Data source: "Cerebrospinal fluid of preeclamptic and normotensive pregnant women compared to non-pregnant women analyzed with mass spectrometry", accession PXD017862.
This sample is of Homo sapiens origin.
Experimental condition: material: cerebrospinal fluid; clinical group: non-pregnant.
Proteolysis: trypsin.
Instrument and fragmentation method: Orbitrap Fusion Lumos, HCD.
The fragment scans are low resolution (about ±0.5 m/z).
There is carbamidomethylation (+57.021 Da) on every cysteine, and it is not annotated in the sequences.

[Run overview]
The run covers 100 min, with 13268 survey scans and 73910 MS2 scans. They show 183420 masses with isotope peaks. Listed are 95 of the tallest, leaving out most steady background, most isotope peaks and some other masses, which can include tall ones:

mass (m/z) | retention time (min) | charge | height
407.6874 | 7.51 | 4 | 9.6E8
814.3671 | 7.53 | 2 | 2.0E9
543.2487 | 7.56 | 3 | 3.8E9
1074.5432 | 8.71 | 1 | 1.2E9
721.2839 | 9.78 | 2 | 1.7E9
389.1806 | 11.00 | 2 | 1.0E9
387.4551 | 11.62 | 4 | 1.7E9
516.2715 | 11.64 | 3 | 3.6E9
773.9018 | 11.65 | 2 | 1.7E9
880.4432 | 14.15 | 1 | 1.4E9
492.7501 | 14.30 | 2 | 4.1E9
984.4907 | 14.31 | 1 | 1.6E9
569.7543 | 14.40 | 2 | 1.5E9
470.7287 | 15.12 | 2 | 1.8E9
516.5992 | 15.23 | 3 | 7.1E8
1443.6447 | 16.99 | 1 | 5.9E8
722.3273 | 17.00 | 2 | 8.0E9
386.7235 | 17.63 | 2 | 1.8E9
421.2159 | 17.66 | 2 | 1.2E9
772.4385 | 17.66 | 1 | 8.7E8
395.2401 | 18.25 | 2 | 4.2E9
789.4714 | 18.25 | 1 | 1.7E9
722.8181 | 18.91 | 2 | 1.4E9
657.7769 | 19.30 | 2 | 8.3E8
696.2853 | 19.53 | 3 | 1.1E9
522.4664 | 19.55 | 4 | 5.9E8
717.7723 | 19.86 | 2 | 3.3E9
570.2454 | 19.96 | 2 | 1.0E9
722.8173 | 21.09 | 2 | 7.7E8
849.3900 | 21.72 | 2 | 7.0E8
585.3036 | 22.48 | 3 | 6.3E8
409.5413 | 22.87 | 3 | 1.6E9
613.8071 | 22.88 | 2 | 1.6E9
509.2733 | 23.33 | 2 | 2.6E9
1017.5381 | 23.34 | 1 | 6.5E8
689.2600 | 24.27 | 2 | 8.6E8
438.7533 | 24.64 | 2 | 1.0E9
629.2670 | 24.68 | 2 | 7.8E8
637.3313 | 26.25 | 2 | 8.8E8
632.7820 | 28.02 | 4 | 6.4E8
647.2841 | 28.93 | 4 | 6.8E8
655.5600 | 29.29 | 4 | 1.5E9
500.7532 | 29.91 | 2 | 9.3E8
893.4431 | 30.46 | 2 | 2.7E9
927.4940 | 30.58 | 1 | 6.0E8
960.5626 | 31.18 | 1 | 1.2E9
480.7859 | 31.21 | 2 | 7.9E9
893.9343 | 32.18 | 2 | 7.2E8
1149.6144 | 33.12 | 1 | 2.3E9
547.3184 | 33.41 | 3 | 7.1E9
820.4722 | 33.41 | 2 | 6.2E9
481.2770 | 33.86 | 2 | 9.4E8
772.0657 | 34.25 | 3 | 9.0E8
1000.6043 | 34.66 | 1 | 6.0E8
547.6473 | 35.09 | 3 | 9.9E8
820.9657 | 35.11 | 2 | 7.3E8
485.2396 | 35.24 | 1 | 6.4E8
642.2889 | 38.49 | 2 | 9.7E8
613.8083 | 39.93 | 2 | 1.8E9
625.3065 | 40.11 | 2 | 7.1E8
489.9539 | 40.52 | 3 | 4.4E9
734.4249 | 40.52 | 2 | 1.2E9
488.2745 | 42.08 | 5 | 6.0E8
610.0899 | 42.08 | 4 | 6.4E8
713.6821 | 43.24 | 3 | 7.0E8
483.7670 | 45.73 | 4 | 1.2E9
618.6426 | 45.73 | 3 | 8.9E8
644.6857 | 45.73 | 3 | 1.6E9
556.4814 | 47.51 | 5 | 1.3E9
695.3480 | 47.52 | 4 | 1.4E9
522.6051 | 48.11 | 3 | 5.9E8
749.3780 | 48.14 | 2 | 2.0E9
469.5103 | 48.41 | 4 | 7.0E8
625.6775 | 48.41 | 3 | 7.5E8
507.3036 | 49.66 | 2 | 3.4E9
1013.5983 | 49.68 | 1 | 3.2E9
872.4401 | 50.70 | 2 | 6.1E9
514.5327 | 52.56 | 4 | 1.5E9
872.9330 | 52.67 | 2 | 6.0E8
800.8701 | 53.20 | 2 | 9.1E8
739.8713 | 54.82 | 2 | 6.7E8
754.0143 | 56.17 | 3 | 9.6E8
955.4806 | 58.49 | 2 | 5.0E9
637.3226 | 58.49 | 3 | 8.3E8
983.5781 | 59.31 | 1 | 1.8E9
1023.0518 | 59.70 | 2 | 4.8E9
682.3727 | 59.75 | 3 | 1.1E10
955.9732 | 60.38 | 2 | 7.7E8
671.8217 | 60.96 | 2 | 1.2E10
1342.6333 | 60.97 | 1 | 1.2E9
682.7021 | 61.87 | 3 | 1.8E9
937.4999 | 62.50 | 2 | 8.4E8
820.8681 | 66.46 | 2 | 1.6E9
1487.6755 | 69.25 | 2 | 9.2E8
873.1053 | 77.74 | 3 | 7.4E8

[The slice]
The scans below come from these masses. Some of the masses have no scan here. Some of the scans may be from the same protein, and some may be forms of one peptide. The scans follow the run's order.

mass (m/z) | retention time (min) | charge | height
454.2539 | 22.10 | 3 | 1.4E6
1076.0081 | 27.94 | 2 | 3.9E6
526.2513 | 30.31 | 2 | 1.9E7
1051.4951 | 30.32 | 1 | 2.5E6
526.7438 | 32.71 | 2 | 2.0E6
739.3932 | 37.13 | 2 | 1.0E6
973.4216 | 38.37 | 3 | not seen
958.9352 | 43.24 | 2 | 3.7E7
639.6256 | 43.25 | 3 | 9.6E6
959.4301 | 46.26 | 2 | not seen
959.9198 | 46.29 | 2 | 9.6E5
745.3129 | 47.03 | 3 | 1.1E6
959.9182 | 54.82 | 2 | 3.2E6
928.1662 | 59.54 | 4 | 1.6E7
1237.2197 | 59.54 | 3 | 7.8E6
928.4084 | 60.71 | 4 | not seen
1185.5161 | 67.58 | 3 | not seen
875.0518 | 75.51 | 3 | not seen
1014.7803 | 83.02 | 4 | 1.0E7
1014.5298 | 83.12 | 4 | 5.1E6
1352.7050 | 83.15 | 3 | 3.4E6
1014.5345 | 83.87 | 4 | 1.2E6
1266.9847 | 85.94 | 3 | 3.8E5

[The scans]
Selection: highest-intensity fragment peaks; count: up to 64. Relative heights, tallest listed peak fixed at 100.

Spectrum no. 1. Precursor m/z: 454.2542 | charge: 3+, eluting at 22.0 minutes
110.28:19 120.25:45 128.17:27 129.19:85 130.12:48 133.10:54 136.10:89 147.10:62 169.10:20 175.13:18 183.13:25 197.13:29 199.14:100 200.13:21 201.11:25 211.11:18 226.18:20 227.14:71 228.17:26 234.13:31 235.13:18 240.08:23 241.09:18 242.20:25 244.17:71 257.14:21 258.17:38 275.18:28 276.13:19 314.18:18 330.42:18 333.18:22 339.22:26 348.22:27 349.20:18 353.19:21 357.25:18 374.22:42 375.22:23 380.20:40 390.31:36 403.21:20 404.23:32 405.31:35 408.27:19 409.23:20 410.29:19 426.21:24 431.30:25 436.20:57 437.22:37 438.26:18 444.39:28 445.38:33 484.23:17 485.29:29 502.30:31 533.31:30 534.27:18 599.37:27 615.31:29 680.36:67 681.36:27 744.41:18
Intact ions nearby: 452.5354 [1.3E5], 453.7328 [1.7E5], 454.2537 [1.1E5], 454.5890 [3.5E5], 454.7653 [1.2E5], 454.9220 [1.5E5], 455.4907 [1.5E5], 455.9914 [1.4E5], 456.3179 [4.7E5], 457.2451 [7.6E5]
Annotation: Imm-Y 136.10 | y1 147.10 | b2-H2O 240.08 | y2-H2O 257.14 | b2 258.17 | y2 275.18 | y3-NH3 357.25 | y3 374.22 | b4-H2O 436.20 | y4-H2O 484.23 | y4-NH3 or b8-H2O++ 485.29 | y4 502.30 | y5 615.31 | y6 744.41
Shortlist: {"EKPVYELQVQK": 0.98}

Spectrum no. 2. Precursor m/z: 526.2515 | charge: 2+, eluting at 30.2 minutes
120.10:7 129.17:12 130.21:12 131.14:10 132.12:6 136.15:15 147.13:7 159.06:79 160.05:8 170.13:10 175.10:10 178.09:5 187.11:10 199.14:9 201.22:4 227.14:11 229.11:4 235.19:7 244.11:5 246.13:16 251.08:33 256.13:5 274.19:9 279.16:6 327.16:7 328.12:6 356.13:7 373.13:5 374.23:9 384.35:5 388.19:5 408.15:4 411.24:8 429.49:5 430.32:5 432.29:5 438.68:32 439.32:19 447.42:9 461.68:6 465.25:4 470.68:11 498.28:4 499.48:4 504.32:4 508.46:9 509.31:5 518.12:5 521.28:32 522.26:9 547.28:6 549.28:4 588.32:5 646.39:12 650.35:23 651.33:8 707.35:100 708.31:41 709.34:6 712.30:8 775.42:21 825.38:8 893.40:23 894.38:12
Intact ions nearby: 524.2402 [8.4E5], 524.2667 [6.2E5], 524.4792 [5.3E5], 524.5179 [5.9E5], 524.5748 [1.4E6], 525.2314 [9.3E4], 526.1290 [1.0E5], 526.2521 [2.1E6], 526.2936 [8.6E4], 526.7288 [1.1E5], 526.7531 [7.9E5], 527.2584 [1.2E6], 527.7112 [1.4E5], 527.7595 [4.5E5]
Annotation: Imm-F 120.10 | y1 175.10 | y2-NH3 229.11 | y2 246.13 | b3-H2O 327.16 | y3-H2O 356.13 | y3 374.23 | y7++ 447.42 | y4-NH3 504.32 | y4 521.28 | y4 isotope 522.26 | y5 650.35 | y5 isotope 651.33 | y6 707.35 | y6 isotope 708.31 | y7 893.40 | y7 isotope 894.38
Shortlist: {"ASWGEFQAR": 0.99}

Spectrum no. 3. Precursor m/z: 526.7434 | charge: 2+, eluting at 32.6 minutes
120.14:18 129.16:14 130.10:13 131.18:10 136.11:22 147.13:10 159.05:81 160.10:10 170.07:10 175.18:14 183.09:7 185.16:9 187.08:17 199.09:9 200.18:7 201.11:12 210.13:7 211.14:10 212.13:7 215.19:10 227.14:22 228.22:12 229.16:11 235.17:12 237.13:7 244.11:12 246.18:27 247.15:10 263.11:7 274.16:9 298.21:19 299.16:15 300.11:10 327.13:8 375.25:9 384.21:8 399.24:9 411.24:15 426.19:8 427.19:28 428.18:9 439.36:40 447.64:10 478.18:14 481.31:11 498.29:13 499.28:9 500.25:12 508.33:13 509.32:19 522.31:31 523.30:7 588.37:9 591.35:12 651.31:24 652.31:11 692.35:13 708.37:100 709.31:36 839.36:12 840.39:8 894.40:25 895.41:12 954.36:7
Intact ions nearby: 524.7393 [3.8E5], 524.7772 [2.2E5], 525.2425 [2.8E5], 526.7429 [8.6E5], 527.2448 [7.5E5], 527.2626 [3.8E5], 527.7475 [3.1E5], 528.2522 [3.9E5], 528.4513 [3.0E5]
Annotation: Imm-F 120.14 | y1 175.18 | y2 246.18 | b3-H2O 327.13 | y3 375.25 | b4-H2O 384.21 | y4 522.31 | y4 isotope 523.30 | y5 651.31 | y5 isotope 652.31 | y6 708.37 | y6 isotope 709.31 | y7 894.40 | y7 isotope 895.41
Shortlist: {"ASWGEFQ[+0.9840]AR": 0.99}

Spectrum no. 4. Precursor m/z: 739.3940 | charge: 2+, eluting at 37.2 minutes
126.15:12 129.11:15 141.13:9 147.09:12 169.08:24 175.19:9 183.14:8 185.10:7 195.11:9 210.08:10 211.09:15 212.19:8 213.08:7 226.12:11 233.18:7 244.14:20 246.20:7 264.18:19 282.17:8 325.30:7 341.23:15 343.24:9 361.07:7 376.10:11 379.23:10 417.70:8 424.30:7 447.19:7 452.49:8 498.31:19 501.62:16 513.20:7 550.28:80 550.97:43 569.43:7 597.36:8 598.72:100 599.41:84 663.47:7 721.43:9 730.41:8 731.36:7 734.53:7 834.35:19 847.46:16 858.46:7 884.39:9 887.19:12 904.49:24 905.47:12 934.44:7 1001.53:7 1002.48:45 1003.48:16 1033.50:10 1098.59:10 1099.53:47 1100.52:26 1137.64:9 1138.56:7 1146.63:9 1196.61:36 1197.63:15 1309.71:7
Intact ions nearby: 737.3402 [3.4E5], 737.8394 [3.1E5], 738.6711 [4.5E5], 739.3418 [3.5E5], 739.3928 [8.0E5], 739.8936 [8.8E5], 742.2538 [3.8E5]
Annotation: a2 141.13 | b2 169.08 | y1 175.19 | y2 246.20 | b3-H2O 264.18 | b3 282.17 | b4-H2O 361.07 | b4 379.23 | y7++ 417.70 | y10++ 550.28 | y11++ 598.72 | parent-H2O++ 730.41 | y7 834.35 | y8 905.47 | y9 1002.48 | y9 isotope 1003.48 | y10 1099.53 | y10 isotope 1100.52 | y11 1196.61 | y11 isotope 1197.63 | y12 1309.71
Shortlist: {"APLPPPAPSQFQ[+0.9840]AR": 0.55, "APLPPPAPSQ[+0.9840]FQAR": 0.40}

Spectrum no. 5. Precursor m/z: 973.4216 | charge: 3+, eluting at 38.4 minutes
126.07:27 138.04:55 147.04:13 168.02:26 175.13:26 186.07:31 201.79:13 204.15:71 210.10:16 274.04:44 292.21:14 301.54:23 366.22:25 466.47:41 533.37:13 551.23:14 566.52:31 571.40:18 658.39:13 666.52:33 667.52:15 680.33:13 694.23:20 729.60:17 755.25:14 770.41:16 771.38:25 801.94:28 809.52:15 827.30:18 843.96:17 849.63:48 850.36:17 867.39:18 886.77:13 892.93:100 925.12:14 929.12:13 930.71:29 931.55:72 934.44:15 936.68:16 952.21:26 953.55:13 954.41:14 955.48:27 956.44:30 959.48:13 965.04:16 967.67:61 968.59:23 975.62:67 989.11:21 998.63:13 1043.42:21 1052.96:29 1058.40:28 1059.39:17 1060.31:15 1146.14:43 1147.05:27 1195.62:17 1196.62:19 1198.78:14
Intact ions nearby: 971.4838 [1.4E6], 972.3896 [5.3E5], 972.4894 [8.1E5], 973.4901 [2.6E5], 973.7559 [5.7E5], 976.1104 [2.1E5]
Annotation: y1 175.13 | y3++ 201.79 | y6++ 366.22 | y8++ 466.47 | y10++ 566.52 | y12++ 666.52 | b13++ 694.23 | y15++ 801.94 | y23+++ 849.63 | y8 931.55 | parent-H2O+++ 967.67 | y9-NH3 1043.42 | y19++ 1052.96 | b10 1058.40 | b10 isotope 1059.39 | y21++ 1146.14 | y22++ 1195.62
Shortlist: {"GGEERVGEEDEEAAEAEAEAEEAERAR": 0.99}

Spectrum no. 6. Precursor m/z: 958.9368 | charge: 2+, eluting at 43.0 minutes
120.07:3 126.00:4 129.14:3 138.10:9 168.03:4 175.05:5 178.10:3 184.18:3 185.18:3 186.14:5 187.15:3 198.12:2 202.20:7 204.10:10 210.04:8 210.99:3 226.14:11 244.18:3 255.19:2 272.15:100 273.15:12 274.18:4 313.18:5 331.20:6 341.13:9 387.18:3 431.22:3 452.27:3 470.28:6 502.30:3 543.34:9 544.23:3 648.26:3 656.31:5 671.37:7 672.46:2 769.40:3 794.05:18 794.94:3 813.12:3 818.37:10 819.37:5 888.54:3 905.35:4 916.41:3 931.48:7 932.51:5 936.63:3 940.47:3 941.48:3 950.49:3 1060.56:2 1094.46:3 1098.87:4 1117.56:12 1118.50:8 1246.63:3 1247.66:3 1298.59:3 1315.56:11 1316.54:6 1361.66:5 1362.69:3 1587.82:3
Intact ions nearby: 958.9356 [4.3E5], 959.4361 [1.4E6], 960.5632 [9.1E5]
Annotation: Imm-F 120.07 | y1 175.05 | b2-H2O 184.18 | b2-NH3 185.18 | b2 202.20 | y2-NH3 255.19 | y2 272.15 | b3-H2O 313.18 | b3 331.20 | y3 387.18 | y5 543.34 | y5 isotope 544.23 | y14++ 794.05 | y7 818.37 | y7 isotope 819.37 | y8 931.48 | y8 isotope 932.51 | y9 1060.56 | y10 1117.56 | y10 isotope 1118.50 | y12 1361.66 | y12 isotope 1362.69
Shortlist: {"NSEPQDEGELFQGVDPR": 0.99}

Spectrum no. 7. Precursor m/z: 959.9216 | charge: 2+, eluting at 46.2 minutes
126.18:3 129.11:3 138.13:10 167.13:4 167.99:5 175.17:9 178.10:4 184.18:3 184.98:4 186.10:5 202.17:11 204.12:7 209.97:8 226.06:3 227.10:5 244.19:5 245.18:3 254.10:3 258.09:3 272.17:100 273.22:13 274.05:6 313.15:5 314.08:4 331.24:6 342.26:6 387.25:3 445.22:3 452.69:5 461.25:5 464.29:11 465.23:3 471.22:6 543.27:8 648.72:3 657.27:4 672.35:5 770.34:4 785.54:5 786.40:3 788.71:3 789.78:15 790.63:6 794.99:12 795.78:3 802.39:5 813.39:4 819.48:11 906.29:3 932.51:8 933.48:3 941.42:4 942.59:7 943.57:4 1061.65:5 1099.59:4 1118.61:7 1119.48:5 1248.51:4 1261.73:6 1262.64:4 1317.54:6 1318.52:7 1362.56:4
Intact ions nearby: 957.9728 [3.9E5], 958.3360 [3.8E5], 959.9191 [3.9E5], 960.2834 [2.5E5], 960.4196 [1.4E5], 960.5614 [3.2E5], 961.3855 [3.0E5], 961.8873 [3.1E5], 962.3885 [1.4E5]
Relative to scan 6, this peptide measures about 1.97 Da heavier. The peaks in common include that scan's b2, b3, y1, y2, y3 and y5.
Annotation: y1 175.17 | b2-H2O 184.18 | b2 202.17 | y2 272.17 | b3-H2O 313.15 | b3 331.24 | y3 387.25 | y5 543.27 | y14++ 794.99 | y7-NH3 802.39 | y7 819.48 | y8 932.51 | y8 isotope 933.48 | y9 1061.65 | y10 1118.61 | y10 isotope 1119.48
Shortlist: {"NSEPQ[+0.9840]DEGELFQ[+0.9840]GVDPR": 0.85, "NSEPQDEGELFQ[+0.9840]GVDPR via the M+1 peak": 0.10}

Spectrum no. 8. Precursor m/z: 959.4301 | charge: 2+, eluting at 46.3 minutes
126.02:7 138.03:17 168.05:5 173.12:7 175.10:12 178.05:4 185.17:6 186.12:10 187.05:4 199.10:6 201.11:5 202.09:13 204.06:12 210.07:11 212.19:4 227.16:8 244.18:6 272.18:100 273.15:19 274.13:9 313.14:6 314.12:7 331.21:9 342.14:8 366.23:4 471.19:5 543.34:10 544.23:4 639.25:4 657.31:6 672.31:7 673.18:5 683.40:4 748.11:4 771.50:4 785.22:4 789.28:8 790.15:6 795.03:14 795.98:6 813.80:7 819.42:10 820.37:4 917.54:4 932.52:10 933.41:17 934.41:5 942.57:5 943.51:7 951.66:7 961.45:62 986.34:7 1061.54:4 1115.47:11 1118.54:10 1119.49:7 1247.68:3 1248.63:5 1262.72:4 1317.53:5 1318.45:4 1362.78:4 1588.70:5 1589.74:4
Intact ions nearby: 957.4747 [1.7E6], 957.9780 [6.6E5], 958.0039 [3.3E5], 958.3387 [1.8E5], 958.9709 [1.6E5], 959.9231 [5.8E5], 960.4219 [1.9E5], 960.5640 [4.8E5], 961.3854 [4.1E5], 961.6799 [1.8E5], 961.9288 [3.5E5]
Compared with scan 7, this peptide measures about 0.98 Da lighter. Shared peaks include that scan's b3, y1, y2, y5, y7, y8, y9 and y10.
Annotation: y1 175.10 | b2-NH3 185.17 | b2 202.09 | y2 272.18 | b3-H2O 313.14 | b3-NH3 314.12 | b3 331.21 | y5 543.34 | y5 isotope 544.23 | y6 672.31 | y7 819.42 | y7 isotope 820.37 | y8 932.52 | b9 986.34 | y9 1061.54 | y10 1118.54 | y10 isotope 1119.49 | y11 1247.68
Shortlist: {"NSEPQDEGELFQ[+0.9840]GVDPR": 0.95}

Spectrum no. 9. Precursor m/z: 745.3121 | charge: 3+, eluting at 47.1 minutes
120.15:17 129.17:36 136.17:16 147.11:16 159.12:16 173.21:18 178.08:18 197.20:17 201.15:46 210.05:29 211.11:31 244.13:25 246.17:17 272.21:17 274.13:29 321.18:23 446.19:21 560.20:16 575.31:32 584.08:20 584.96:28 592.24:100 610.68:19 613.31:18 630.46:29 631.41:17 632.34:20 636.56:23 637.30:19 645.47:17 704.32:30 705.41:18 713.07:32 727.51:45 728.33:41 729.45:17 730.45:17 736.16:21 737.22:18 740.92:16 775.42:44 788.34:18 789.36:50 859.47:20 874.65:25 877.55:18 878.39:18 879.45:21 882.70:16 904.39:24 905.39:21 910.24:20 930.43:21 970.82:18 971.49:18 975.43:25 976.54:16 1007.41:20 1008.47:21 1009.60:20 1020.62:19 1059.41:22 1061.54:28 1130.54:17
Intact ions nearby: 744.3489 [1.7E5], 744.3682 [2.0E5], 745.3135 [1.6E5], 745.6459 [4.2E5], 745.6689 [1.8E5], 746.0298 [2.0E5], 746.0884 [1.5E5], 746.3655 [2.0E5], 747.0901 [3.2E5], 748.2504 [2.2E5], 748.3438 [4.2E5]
Annotation: a2 129.17 | y2 246.17 | y4 446.19 | y5 575.31 | b12++ 630.46 | y6 704.32 | y6 isotope 705.41 | b14++ 730.45 | y7 775.42 | b7 or y15++ 788.34 | b8 859.47 | y8 904.39 | y17++ 910.24 | b9 or b18++ 930.43 | y9 975.43 | y9 isotope 976.54 | b10 1059.41 | b11 1130.54
Shortlist: {"VGEEDEEAAEAEAEAEEAERA": 0.99}

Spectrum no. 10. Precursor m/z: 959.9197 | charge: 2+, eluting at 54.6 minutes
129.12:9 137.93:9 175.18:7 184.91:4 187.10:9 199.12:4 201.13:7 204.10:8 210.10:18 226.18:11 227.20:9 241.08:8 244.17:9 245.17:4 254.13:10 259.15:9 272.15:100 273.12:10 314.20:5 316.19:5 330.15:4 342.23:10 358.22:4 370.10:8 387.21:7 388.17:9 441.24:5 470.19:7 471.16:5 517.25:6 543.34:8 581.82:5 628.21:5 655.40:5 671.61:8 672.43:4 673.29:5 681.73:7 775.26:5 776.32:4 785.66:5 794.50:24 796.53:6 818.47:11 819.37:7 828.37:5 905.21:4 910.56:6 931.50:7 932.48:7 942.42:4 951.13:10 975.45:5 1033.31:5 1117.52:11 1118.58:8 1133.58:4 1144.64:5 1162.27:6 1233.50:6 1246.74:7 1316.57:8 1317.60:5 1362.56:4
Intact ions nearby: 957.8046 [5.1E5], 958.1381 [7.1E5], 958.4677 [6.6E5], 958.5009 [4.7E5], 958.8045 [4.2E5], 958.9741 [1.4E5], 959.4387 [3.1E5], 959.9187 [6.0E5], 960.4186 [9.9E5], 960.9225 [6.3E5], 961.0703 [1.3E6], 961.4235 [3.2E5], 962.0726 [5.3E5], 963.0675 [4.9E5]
The same precursor as scan 7, but 8 min later. A modification may sit on another residue here, which would move the fragments between the two sites. Recurring here: scan 7's y2, y3, y5 and y14++.
Annotation: y2-H2O 254.13 | y2 272.15 | b3-H2O 314.20 | y3-NH3 370.10 | y3 387.21 | y5 543.34 | b6-H2O 655.40 | y6 671.61 | y6 isotope 672.43 | b6 673.29 | y14++ 794.50 | y7 818.47 | y8 931.50 | parent-H2O++ 951.13 | y10 1117.52 | y10 isotope 1118.58 | y11 1246.74
Shortlist: {"N[+0.9840]SEPQ[+0.9840]DEGELFQGVDPR": 0.50, "N[+0.9840]SEPQDEGELFQ[+0.9840]GVDPR": 0.40}

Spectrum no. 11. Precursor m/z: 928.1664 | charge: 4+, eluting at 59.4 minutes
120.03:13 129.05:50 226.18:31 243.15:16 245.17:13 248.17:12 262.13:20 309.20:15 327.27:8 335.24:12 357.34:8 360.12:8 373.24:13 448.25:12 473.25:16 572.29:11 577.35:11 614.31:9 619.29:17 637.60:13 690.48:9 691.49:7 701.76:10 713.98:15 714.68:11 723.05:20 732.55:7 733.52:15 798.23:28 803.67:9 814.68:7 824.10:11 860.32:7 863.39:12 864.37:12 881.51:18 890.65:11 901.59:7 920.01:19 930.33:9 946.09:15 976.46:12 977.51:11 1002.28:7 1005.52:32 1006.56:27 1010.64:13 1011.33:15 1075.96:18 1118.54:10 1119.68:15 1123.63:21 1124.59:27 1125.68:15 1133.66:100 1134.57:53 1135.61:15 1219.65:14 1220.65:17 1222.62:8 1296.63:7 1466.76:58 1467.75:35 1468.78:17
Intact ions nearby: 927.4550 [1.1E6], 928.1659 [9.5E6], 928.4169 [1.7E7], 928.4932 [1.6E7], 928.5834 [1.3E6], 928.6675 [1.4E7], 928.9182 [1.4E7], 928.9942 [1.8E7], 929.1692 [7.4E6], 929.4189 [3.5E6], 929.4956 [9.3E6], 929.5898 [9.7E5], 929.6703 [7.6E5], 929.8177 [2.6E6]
Annotation: a1 or y1-H2O 129.05 | b4++ 243.15 | y2 248.17 | y3 335.24 | y4 448.25 | y5 577.35 | b5 614.31 | b12++ 637.60 | y6 690.48 | b13++ 701.76 | y13++ 723.05 | y7 803.67 | b15++ 824.10 | b16++ 881.51 | y8 890.65 | b17++ 946.09 | y9 1005.52 | b18++ 1010.64 | b19++ 1075.96 | y10 1118.54 | b20-H2O++ 1124.59 | b20++ 1133.66 | y11 1219.65 | b23++ 1296.63
Shortlist: {"RKEAEGTEEGGEEEDDEEMDPQTIDSLIELSTK": 0.99}

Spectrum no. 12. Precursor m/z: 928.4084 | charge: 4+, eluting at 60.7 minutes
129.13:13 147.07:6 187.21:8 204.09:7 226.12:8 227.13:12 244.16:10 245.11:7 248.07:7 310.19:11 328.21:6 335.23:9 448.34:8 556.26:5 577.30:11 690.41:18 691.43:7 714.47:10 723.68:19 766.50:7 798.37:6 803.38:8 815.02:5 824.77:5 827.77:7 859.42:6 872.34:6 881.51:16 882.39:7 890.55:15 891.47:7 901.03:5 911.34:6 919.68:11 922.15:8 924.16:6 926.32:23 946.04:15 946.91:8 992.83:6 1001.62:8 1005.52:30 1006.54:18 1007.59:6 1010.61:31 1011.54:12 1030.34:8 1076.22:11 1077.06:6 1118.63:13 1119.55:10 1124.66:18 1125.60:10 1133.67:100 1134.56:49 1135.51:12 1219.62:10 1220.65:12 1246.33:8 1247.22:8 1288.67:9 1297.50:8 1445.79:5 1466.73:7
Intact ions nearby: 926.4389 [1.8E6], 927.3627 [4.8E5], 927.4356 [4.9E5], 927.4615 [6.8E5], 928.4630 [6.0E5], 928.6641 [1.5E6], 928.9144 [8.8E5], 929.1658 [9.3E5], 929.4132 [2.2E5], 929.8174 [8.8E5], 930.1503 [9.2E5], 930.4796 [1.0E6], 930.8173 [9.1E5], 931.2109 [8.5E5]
Compared with scan 11, this peptide measures about 0.97 Da heavier. Recurring here: that scan's y3, y4, y5, y6, y7, y8, y9 and y10.
Annotation: a1 or y1-H2O 129.13 | y1 147.07 | y2 248.07 | y3 335.23 | y4 448.34 | y5 577.30 | y6 690.41 | y6 isotope 691.43 | y13++ 723.68 | b14++ 766.50 | y7 803.38 | b16-H2O++ 872.34 | b16++ 881.51 | y8 890.55 | y8 isotope 891.47 | b17++ 946.04 | y9 1005.52 | y9 isotope 1006.54 | b18++ 1010.61 | b9 1030.34 | b19++ 1076.22 | y10 1118.63 | y10 isotope 1119.55 | b20-H2O++ 1124.66 | b20++ 1133.67 | y11 or y21++ 1219.62 | b22++ 1246.33 | b23++ 1297.50 | y13 1445.79
Shortlist: {"RKEAEGTEEGGEEEDDEEMDPQ[+0.9840]TIDSLIELSTK": 0.90}

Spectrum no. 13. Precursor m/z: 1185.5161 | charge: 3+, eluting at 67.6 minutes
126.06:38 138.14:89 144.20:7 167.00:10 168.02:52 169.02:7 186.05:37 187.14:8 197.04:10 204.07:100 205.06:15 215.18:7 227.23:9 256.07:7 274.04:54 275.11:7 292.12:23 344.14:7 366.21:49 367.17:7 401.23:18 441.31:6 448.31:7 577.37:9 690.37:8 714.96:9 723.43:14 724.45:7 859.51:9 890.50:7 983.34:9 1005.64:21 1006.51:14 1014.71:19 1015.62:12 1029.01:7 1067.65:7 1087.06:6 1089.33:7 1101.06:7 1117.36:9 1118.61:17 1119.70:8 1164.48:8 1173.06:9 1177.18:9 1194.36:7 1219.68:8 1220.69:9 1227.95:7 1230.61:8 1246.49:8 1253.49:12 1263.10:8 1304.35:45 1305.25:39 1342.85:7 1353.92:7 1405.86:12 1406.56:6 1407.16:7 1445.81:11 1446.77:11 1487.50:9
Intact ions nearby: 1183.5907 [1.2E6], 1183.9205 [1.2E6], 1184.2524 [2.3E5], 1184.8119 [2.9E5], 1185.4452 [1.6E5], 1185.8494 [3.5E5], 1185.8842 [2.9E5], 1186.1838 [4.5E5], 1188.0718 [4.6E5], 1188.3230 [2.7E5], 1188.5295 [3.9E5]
Against scan 12, the neutral mass is about 156.08 Da lighter. Recurring here: scan 12's y4, y5, y6, y8, y9, y10, y13 and y13++.
Annotation: y3++ 168.02 | b4-NH3 441.31 | y4 448.31 | y5 577.37 | y6 690.37 | y13++ 723.43 | y8 890.50 | y9 1005.64 | y9 isotope 1006.51 | b11 1117.36 | y10 1118.61 | y10 isotope 1119.70 | b12 1246.49 | y25++ 1405.86 | y13 1445.81 | y13 isotope 1446.77
Shortlist: {"KEAEGTEEGGEEEDDEEMDPQ[+0.9840]TIDSLIELSTK": 0.70, "KEAEGTEEGGEEEDDEEMDPQTIDSLIELSTK via the M+1 peak": 0.15, "something else": 0.15}

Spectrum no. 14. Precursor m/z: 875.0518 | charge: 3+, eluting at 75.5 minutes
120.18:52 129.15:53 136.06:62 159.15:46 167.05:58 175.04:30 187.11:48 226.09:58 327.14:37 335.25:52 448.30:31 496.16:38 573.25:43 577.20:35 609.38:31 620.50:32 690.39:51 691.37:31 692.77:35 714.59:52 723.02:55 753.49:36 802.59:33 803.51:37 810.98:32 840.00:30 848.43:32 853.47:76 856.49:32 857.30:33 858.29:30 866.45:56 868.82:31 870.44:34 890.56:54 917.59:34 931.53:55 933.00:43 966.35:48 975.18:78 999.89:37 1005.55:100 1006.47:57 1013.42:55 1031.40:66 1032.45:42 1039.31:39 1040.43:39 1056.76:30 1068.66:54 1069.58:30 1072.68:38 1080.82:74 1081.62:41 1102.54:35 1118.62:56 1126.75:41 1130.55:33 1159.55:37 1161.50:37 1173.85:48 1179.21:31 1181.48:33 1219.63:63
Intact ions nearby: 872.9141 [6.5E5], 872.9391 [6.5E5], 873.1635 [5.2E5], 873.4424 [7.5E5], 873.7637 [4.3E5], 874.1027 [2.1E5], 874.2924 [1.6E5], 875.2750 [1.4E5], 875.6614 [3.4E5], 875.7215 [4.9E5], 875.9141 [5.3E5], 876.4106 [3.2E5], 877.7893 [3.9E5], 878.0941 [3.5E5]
Against scan 11, the neutral mass is about 1086.50 Da lighter. Recurring here: that scan's y4, y5, y6, y7, y8, y9, y10 and y13++. Shifted by that mass, divided by the ion's charge: that scan's b23++ to 753.49 (b13++ here).
Annotation: y1-H2O 129.15 | a2 159.15 | b2 187.11 | y3 335.25 | y4 448.30 | y5 577.20 | y6 690.39 | y13++ 723.02 | b13++ 753.49 | y7 803.51 | y8 890.56 | y17++ 975.18 | y9 1005.55 | y9 isotope 1006.47 | y10 1118.62
Shortlist: {"GEEEDDEEMDPQTIDSLIELSTK": 0.99}

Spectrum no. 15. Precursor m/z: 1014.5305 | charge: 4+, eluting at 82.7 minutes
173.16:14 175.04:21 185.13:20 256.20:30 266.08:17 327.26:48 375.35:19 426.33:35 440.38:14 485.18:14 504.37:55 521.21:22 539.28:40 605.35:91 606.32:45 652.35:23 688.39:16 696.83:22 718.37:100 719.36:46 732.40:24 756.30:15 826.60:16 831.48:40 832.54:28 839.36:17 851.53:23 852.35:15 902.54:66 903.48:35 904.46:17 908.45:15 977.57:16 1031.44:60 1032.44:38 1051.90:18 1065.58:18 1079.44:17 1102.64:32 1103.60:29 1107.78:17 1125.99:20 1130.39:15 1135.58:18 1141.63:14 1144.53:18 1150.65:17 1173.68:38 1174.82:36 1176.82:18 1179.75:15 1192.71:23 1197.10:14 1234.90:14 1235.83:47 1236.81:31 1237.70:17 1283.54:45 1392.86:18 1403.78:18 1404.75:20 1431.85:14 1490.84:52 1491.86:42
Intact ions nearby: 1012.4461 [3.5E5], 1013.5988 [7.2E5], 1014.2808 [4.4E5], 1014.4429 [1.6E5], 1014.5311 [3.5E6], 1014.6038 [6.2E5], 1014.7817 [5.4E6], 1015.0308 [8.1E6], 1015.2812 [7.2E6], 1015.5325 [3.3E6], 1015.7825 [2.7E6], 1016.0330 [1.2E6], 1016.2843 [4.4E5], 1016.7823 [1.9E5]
Annotation: y1 175.04 | b2 185.13 | b3 256.20 | b4 327.26 | y3 375.35 | b5 426.33 | y4 504.37 | b6 539.28 | y5 605.35 | y5 isotope 606.32 | y6 718.37 | y6 isotope 719.36 | y7 831.48 | b9 851.53 | b9 isotope 852.35 | y8 902.54 | y8 isotope 903.48 | y10 1102.64 | y11 1173.68 | y23-H2O++ 1176.82 | b12 1235.83 | b12 isotope 1236.81 | b14 1403.78 | y13 1431.85 | b15 1490.84 | b15 isotope 1491.86
Shortlist: {"ALAAVLLQALDRPASPPAPSGSQQGPEEEAAEALLTETVR via the M+1 peak": 0.30, "ALAAVLLQALDRPASPPAPSGSQQ[+0.9840]GPEEEAAEALLTETVR": 0.20, "ALAAVLLQALDRPASPPAPSGSQ[+0.9840]QGPEEEAAEALLTETVR": 0.20, "ALAAVLLQALDR[+0.9840]PASPPAPSGSQQGPEEEAAEALLTETVR": 0.10, "something else": 0.20}

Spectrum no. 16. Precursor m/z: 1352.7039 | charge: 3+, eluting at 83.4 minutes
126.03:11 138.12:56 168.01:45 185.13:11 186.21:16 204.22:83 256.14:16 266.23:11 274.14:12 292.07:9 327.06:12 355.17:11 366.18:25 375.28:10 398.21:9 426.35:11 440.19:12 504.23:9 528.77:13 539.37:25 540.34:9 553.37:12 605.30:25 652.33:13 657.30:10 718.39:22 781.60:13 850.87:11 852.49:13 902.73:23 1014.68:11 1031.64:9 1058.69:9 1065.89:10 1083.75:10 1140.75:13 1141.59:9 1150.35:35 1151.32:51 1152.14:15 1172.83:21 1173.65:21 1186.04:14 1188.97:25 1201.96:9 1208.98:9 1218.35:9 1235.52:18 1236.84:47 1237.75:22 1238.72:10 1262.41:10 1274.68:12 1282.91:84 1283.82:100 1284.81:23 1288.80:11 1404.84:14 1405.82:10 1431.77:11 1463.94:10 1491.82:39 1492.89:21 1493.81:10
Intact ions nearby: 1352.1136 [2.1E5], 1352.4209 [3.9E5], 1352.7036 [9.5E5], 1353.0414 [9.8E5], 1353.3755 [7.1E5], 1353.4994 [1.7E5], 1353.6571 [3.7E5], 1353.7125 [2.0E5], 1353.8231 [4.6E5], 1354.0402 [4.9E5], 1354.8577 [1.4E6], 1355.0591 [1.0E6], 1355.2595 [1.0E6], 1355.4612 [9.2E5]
Annotation: b2 185.13 | b3 256.14 | y2 274.14 | b4 or b7++ 327.06 | y3 375.28 | b5 426.35 | y4 504.23 | b6 539.37 | b6 isotope 540.34 | y5 605.30 | b7 or y12++ 652.33 | y6 718.39 | b8 781.60 | b9 852.49 | y9 1031.64 | y22++ 1150.35 | y11 1173.65 | y23++ 1186.04 | b12 1236.84 | b12 isotope 1237.75 | y25++ 1282.91 | b14 1404.84 | b14 isotope 1405.82 | y13 1431.77 | b15 1491.82 | b15 isotope 1492.89
Shortlist: {"ALAAVLLQ[+0.9840]ALDRPASPPAPSGSQQGPEEEAAEALLTETVR via the M+1 peak": 0.85, "something else": 0.15}

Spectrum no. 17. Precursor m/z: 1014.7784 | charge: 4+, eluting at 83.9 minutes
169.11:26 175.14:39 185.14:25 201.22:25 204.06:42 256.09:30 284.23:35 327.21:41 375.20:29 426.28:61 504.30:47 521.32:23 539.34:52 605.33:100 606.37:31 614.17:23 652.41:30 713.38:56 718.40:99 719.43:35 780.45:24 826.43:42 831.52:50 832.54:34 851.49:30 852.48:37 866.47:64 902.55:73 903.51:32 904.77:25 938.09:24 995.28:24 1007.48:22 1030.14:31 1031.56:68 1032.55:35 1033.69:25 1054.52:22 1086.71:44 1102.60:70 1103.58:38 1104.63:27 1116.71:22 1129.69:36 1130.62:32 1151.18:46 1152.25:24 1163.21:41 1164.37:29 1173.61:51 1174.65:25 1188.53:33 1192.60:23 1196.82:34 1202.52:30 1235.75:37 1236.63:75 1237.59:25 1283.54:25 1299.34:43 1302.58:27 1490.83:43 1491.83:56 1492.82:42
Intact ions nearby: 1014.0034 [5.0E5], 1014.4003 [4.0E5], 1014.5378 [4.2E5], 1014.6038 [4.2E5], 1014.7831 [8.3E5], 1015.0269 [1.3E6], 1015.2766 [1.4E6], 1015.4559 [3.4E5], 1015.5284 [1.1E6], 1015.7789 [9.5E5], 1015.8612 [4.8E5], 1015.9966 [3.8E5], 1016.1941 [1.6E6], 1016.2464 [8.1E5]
Annotation: y1 175.14 | b2 185.14 | b3 or y2-H2O 256.09 | b4 327.21 | y3 375.20 | b5 426.28 | y4 504.30 | b6-H2O 521.32 | b6 539.34 | y5 605.33 | y5 isotope 606.37 | b7 652.41 | y6 718.40 | y6 isotope 719.43 | b8 780.45 | y7 831.52 | y7 isotope 832.54 | b9 851.49 | y8 902.55 | y8 isotope 903.51 | y19++ 1030.14 | y9 1031.56 | y9 isotope 1032.55 | y10 1102.60 | y10 isotope 1103.58 | y11 1173.61 | y11 isotope 1174.65 | b12 1235.75 | y25++ 1283.54 | y12 1302.58 | b15 1490.83
Shortlist: {"ALAAVLLQALDRPASPPAPSGSQ[+0.9840]QGPEEEAAEALLTETVR via the M+1 peak": 0.40, "ALAAVLLQALDRPASPPAPSGSQQ[+0.9840]GPEEEAAEALLTETVR via the M+1 peak": 0.40, "something else": 0.20}

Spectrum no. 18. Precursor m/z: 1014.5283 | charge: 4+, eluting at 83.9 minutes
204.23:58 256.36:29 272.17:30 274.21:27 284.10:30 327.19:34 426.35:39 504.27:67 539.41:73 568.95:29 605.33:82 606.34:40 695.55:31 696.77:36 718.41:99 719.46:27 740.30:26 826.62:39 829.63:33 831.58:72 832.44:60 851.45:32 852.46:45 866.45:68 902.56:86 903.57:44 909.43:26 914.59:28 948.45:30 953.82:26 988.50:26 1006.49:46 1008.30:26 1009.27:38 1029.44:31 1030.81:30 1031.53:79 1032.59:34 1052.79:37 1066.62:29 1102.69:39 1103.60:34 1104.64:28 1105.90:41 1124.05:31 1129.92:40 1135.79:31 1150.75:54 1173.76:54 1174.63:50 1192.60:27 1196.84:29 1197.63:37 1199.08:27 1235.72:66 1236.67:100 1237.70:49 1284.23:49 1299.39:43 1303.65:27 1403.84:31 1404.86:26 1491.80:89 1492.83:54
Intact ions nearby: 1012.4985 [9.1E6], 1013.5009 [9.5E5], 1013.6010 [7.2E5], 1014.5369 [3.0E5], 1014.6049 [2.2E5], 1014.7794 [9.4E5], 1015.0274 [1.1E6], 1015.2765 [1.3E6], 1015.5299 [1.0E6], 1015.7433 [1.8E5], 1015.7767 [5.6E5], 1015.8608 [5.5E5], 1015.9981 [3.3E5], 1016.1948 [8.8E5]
Annotation: y2 274.21 | b4 327.19 | b5 426.35 | y4 504.27 | b6 539.41 | y5 605.33 | y5 isotope 606.34 | y6 718.41 | y6 isotope 719.46 | y15++ 829.63 | y7 831.58 | b9 851.45 | y8 902.56 | y8 isotope 903.57 | y9 1031.53 | y9 isotope 1032.59 | y10 1102.69 | y10 isotope 1103.60 | y11 1173.76 | y11 isotope 1174.63 | b12 1236.67 | b12 isotope 1237.70 | b27-H2O++ 1303.65 | b15 1491.80 | b15 isotope 1492.83
Shortlist: {"ALAAVLLQALDR[+0.9840]PASPPAPSGSQQGPEEEAAEALLTETVR": 0.55, "ALAAVLLQ[+0.9840]ALDRPASPPAPSGSQQGPEEEAAEALLTETVR": 0.20, "ALAAVLLQALDRPASPPAPSGSQ[+0.9840]QGPEEEAAEALLTETVR": 0.05, "ALAAVLLQALDRPASPPAPSGSQQ[+0.9840]GPEEEAAEALLTETVR": 0.05, "something else": 0.15}

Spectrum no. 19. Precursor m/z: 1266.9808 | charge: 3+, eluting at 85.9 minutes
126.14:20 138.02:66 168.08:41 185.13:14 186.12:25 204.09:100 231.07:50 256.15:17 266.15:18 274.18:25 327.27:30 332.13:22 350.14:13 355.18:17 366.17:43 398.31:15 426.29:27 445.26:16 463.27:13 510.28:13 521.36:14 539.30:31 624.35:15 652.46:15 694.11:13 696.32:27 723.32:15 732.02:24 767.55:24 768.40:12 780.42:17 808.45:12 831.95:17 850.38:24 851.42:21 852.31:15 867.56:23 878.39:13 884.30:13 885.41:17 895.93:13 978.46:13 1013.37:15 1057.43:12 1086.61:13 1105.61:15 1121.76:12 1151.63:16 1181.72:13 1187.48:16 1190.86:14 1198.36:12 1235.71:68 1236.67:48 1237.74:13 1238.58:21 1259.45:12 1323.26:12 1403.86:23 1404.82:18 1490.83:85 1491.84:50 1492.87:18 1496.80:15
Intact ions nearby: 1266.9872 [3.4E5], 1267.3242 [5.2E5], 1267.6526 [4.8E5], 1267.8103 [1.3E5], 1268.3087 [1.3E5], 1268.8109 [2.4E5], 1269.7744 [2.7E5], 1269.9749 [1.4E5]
Annotation: b2 185.13 | y2-H2O 231.07 | b3 256.15 | y3-H2O 332.13 | y3 350.14 | b5 426.29 | y4 463.27 | b6-H2O 521.36 | b6 539.30 | b7 652.46 | b8 780.42 | b18++ 878.39 | b12 1235.71 | b12 isotope 1236.67 | b14 1403.86 | b14 isotope 1404.82 | b15 1490.83 | b15 isotope 1491.84
Shortlist: {"ALAAVLLQALDRPASPPAPSGSQQGPEEEAAEALLTET": 0.90}

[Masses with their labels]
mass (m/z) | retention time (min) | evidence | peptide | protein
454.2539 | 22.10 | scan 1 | EKPVYELQVQK | SIGLEC5 (or a close relative)
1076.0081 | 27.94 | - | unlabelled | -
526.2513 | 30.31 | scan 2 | ASWGEFQAR | VGF
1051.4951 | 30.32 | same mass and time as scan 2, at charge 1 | ASWGEFQAR | VGF
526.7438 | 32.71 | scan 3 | ASWGEFQ[+0.9840]AR | VGF
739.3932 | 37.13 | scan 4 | APLPPPAPSQFQ[+0.9840]AR (site uncertain) | VGF
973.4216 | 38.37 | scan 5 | GGEERVGEEDEEAAEAEAEAEEAERAR | VGF
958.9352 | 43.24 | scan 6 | NSEPQDEGELFQGVDPR | VGF
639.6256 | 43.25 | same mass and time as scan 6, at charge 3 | NSEPQDEGELFQGVDPR | VGF
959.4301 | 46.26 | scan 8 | NSEPQDEGELFQ[+0.9840]GVDPR | VGF
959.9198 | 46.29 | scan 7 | NSEPQ[+0.9840]DEGELFQ[+0.9840]GVDPR | VGF
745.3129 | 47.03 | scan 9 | VGEEDEEAAEAEAEAEEAERA | VGF
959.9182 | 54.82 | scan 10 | N[+0.9840]SEPQ[+0.9840]DEGELFQGVDPR (site uncertain) | VGF
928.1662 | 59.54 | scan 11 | RKEAEGTEEGGEEEDDEEMDPQTIDSLIELSTK | VGF
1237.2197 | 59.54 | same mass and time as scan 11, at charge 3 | RKEAEGTEEGGEEEDDEEMDPQTIDSLIELSTK | VGF
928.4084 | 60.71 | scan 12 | RKEAEGTEEGGEEEDDEEMDPQ[+0.9840]TIDSLIELSTK | VGF
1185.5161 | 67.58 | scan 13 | KEAEGTEEGGEEEDDEEMDPQ[+0.9840]TIDSLIELSTK (uncertain) | VGF
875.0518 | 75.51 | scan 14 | GEEEDDEEMDPQTIDSLIELSTK | VGF
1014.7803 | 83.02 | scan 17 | ALAAVLLQALDRPASPPAPSGSQ[+0.9840]QGPEEEAAEALLTETVR via the M+1 peak (uncertain) | VGF
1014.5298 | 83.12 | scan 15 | ALAAVLLQALDRPASPPAPSGSQQGPEEEAAEALLTETVR via the M+1 peak (only a guess) | VGF, if the peptide is right
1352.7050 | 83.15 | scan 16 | ALAAVLLQ[+0.9840]ALDRPASPPAPSGSQQGPEEEAAEALLTETVR via the M+1 peak | VGF
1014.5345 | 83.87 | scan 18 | ALAAVLLQALDR[+0.9840]PASPPAPSGSQQGPEEEAAEALLTETVR (site uncertain) | VGF
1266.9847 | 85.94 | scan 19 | ALAAVLLQALDRPASPPAPSGSQQGPEEEAAEALLTET | VGF

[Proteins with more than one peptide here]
- Scans 2, 3, 4, 5, 6, 7, 8, 9, 10, 11, 12, 13, 14, 16, 17, 18 and 19: 10 peptides of Neurosecretory protein VGF (VGF, O15240). These scans cover residues 64-120, 208-216, 221-234, 373-399 and 429-461 of its 615 residues. Scan 15 may belong here too.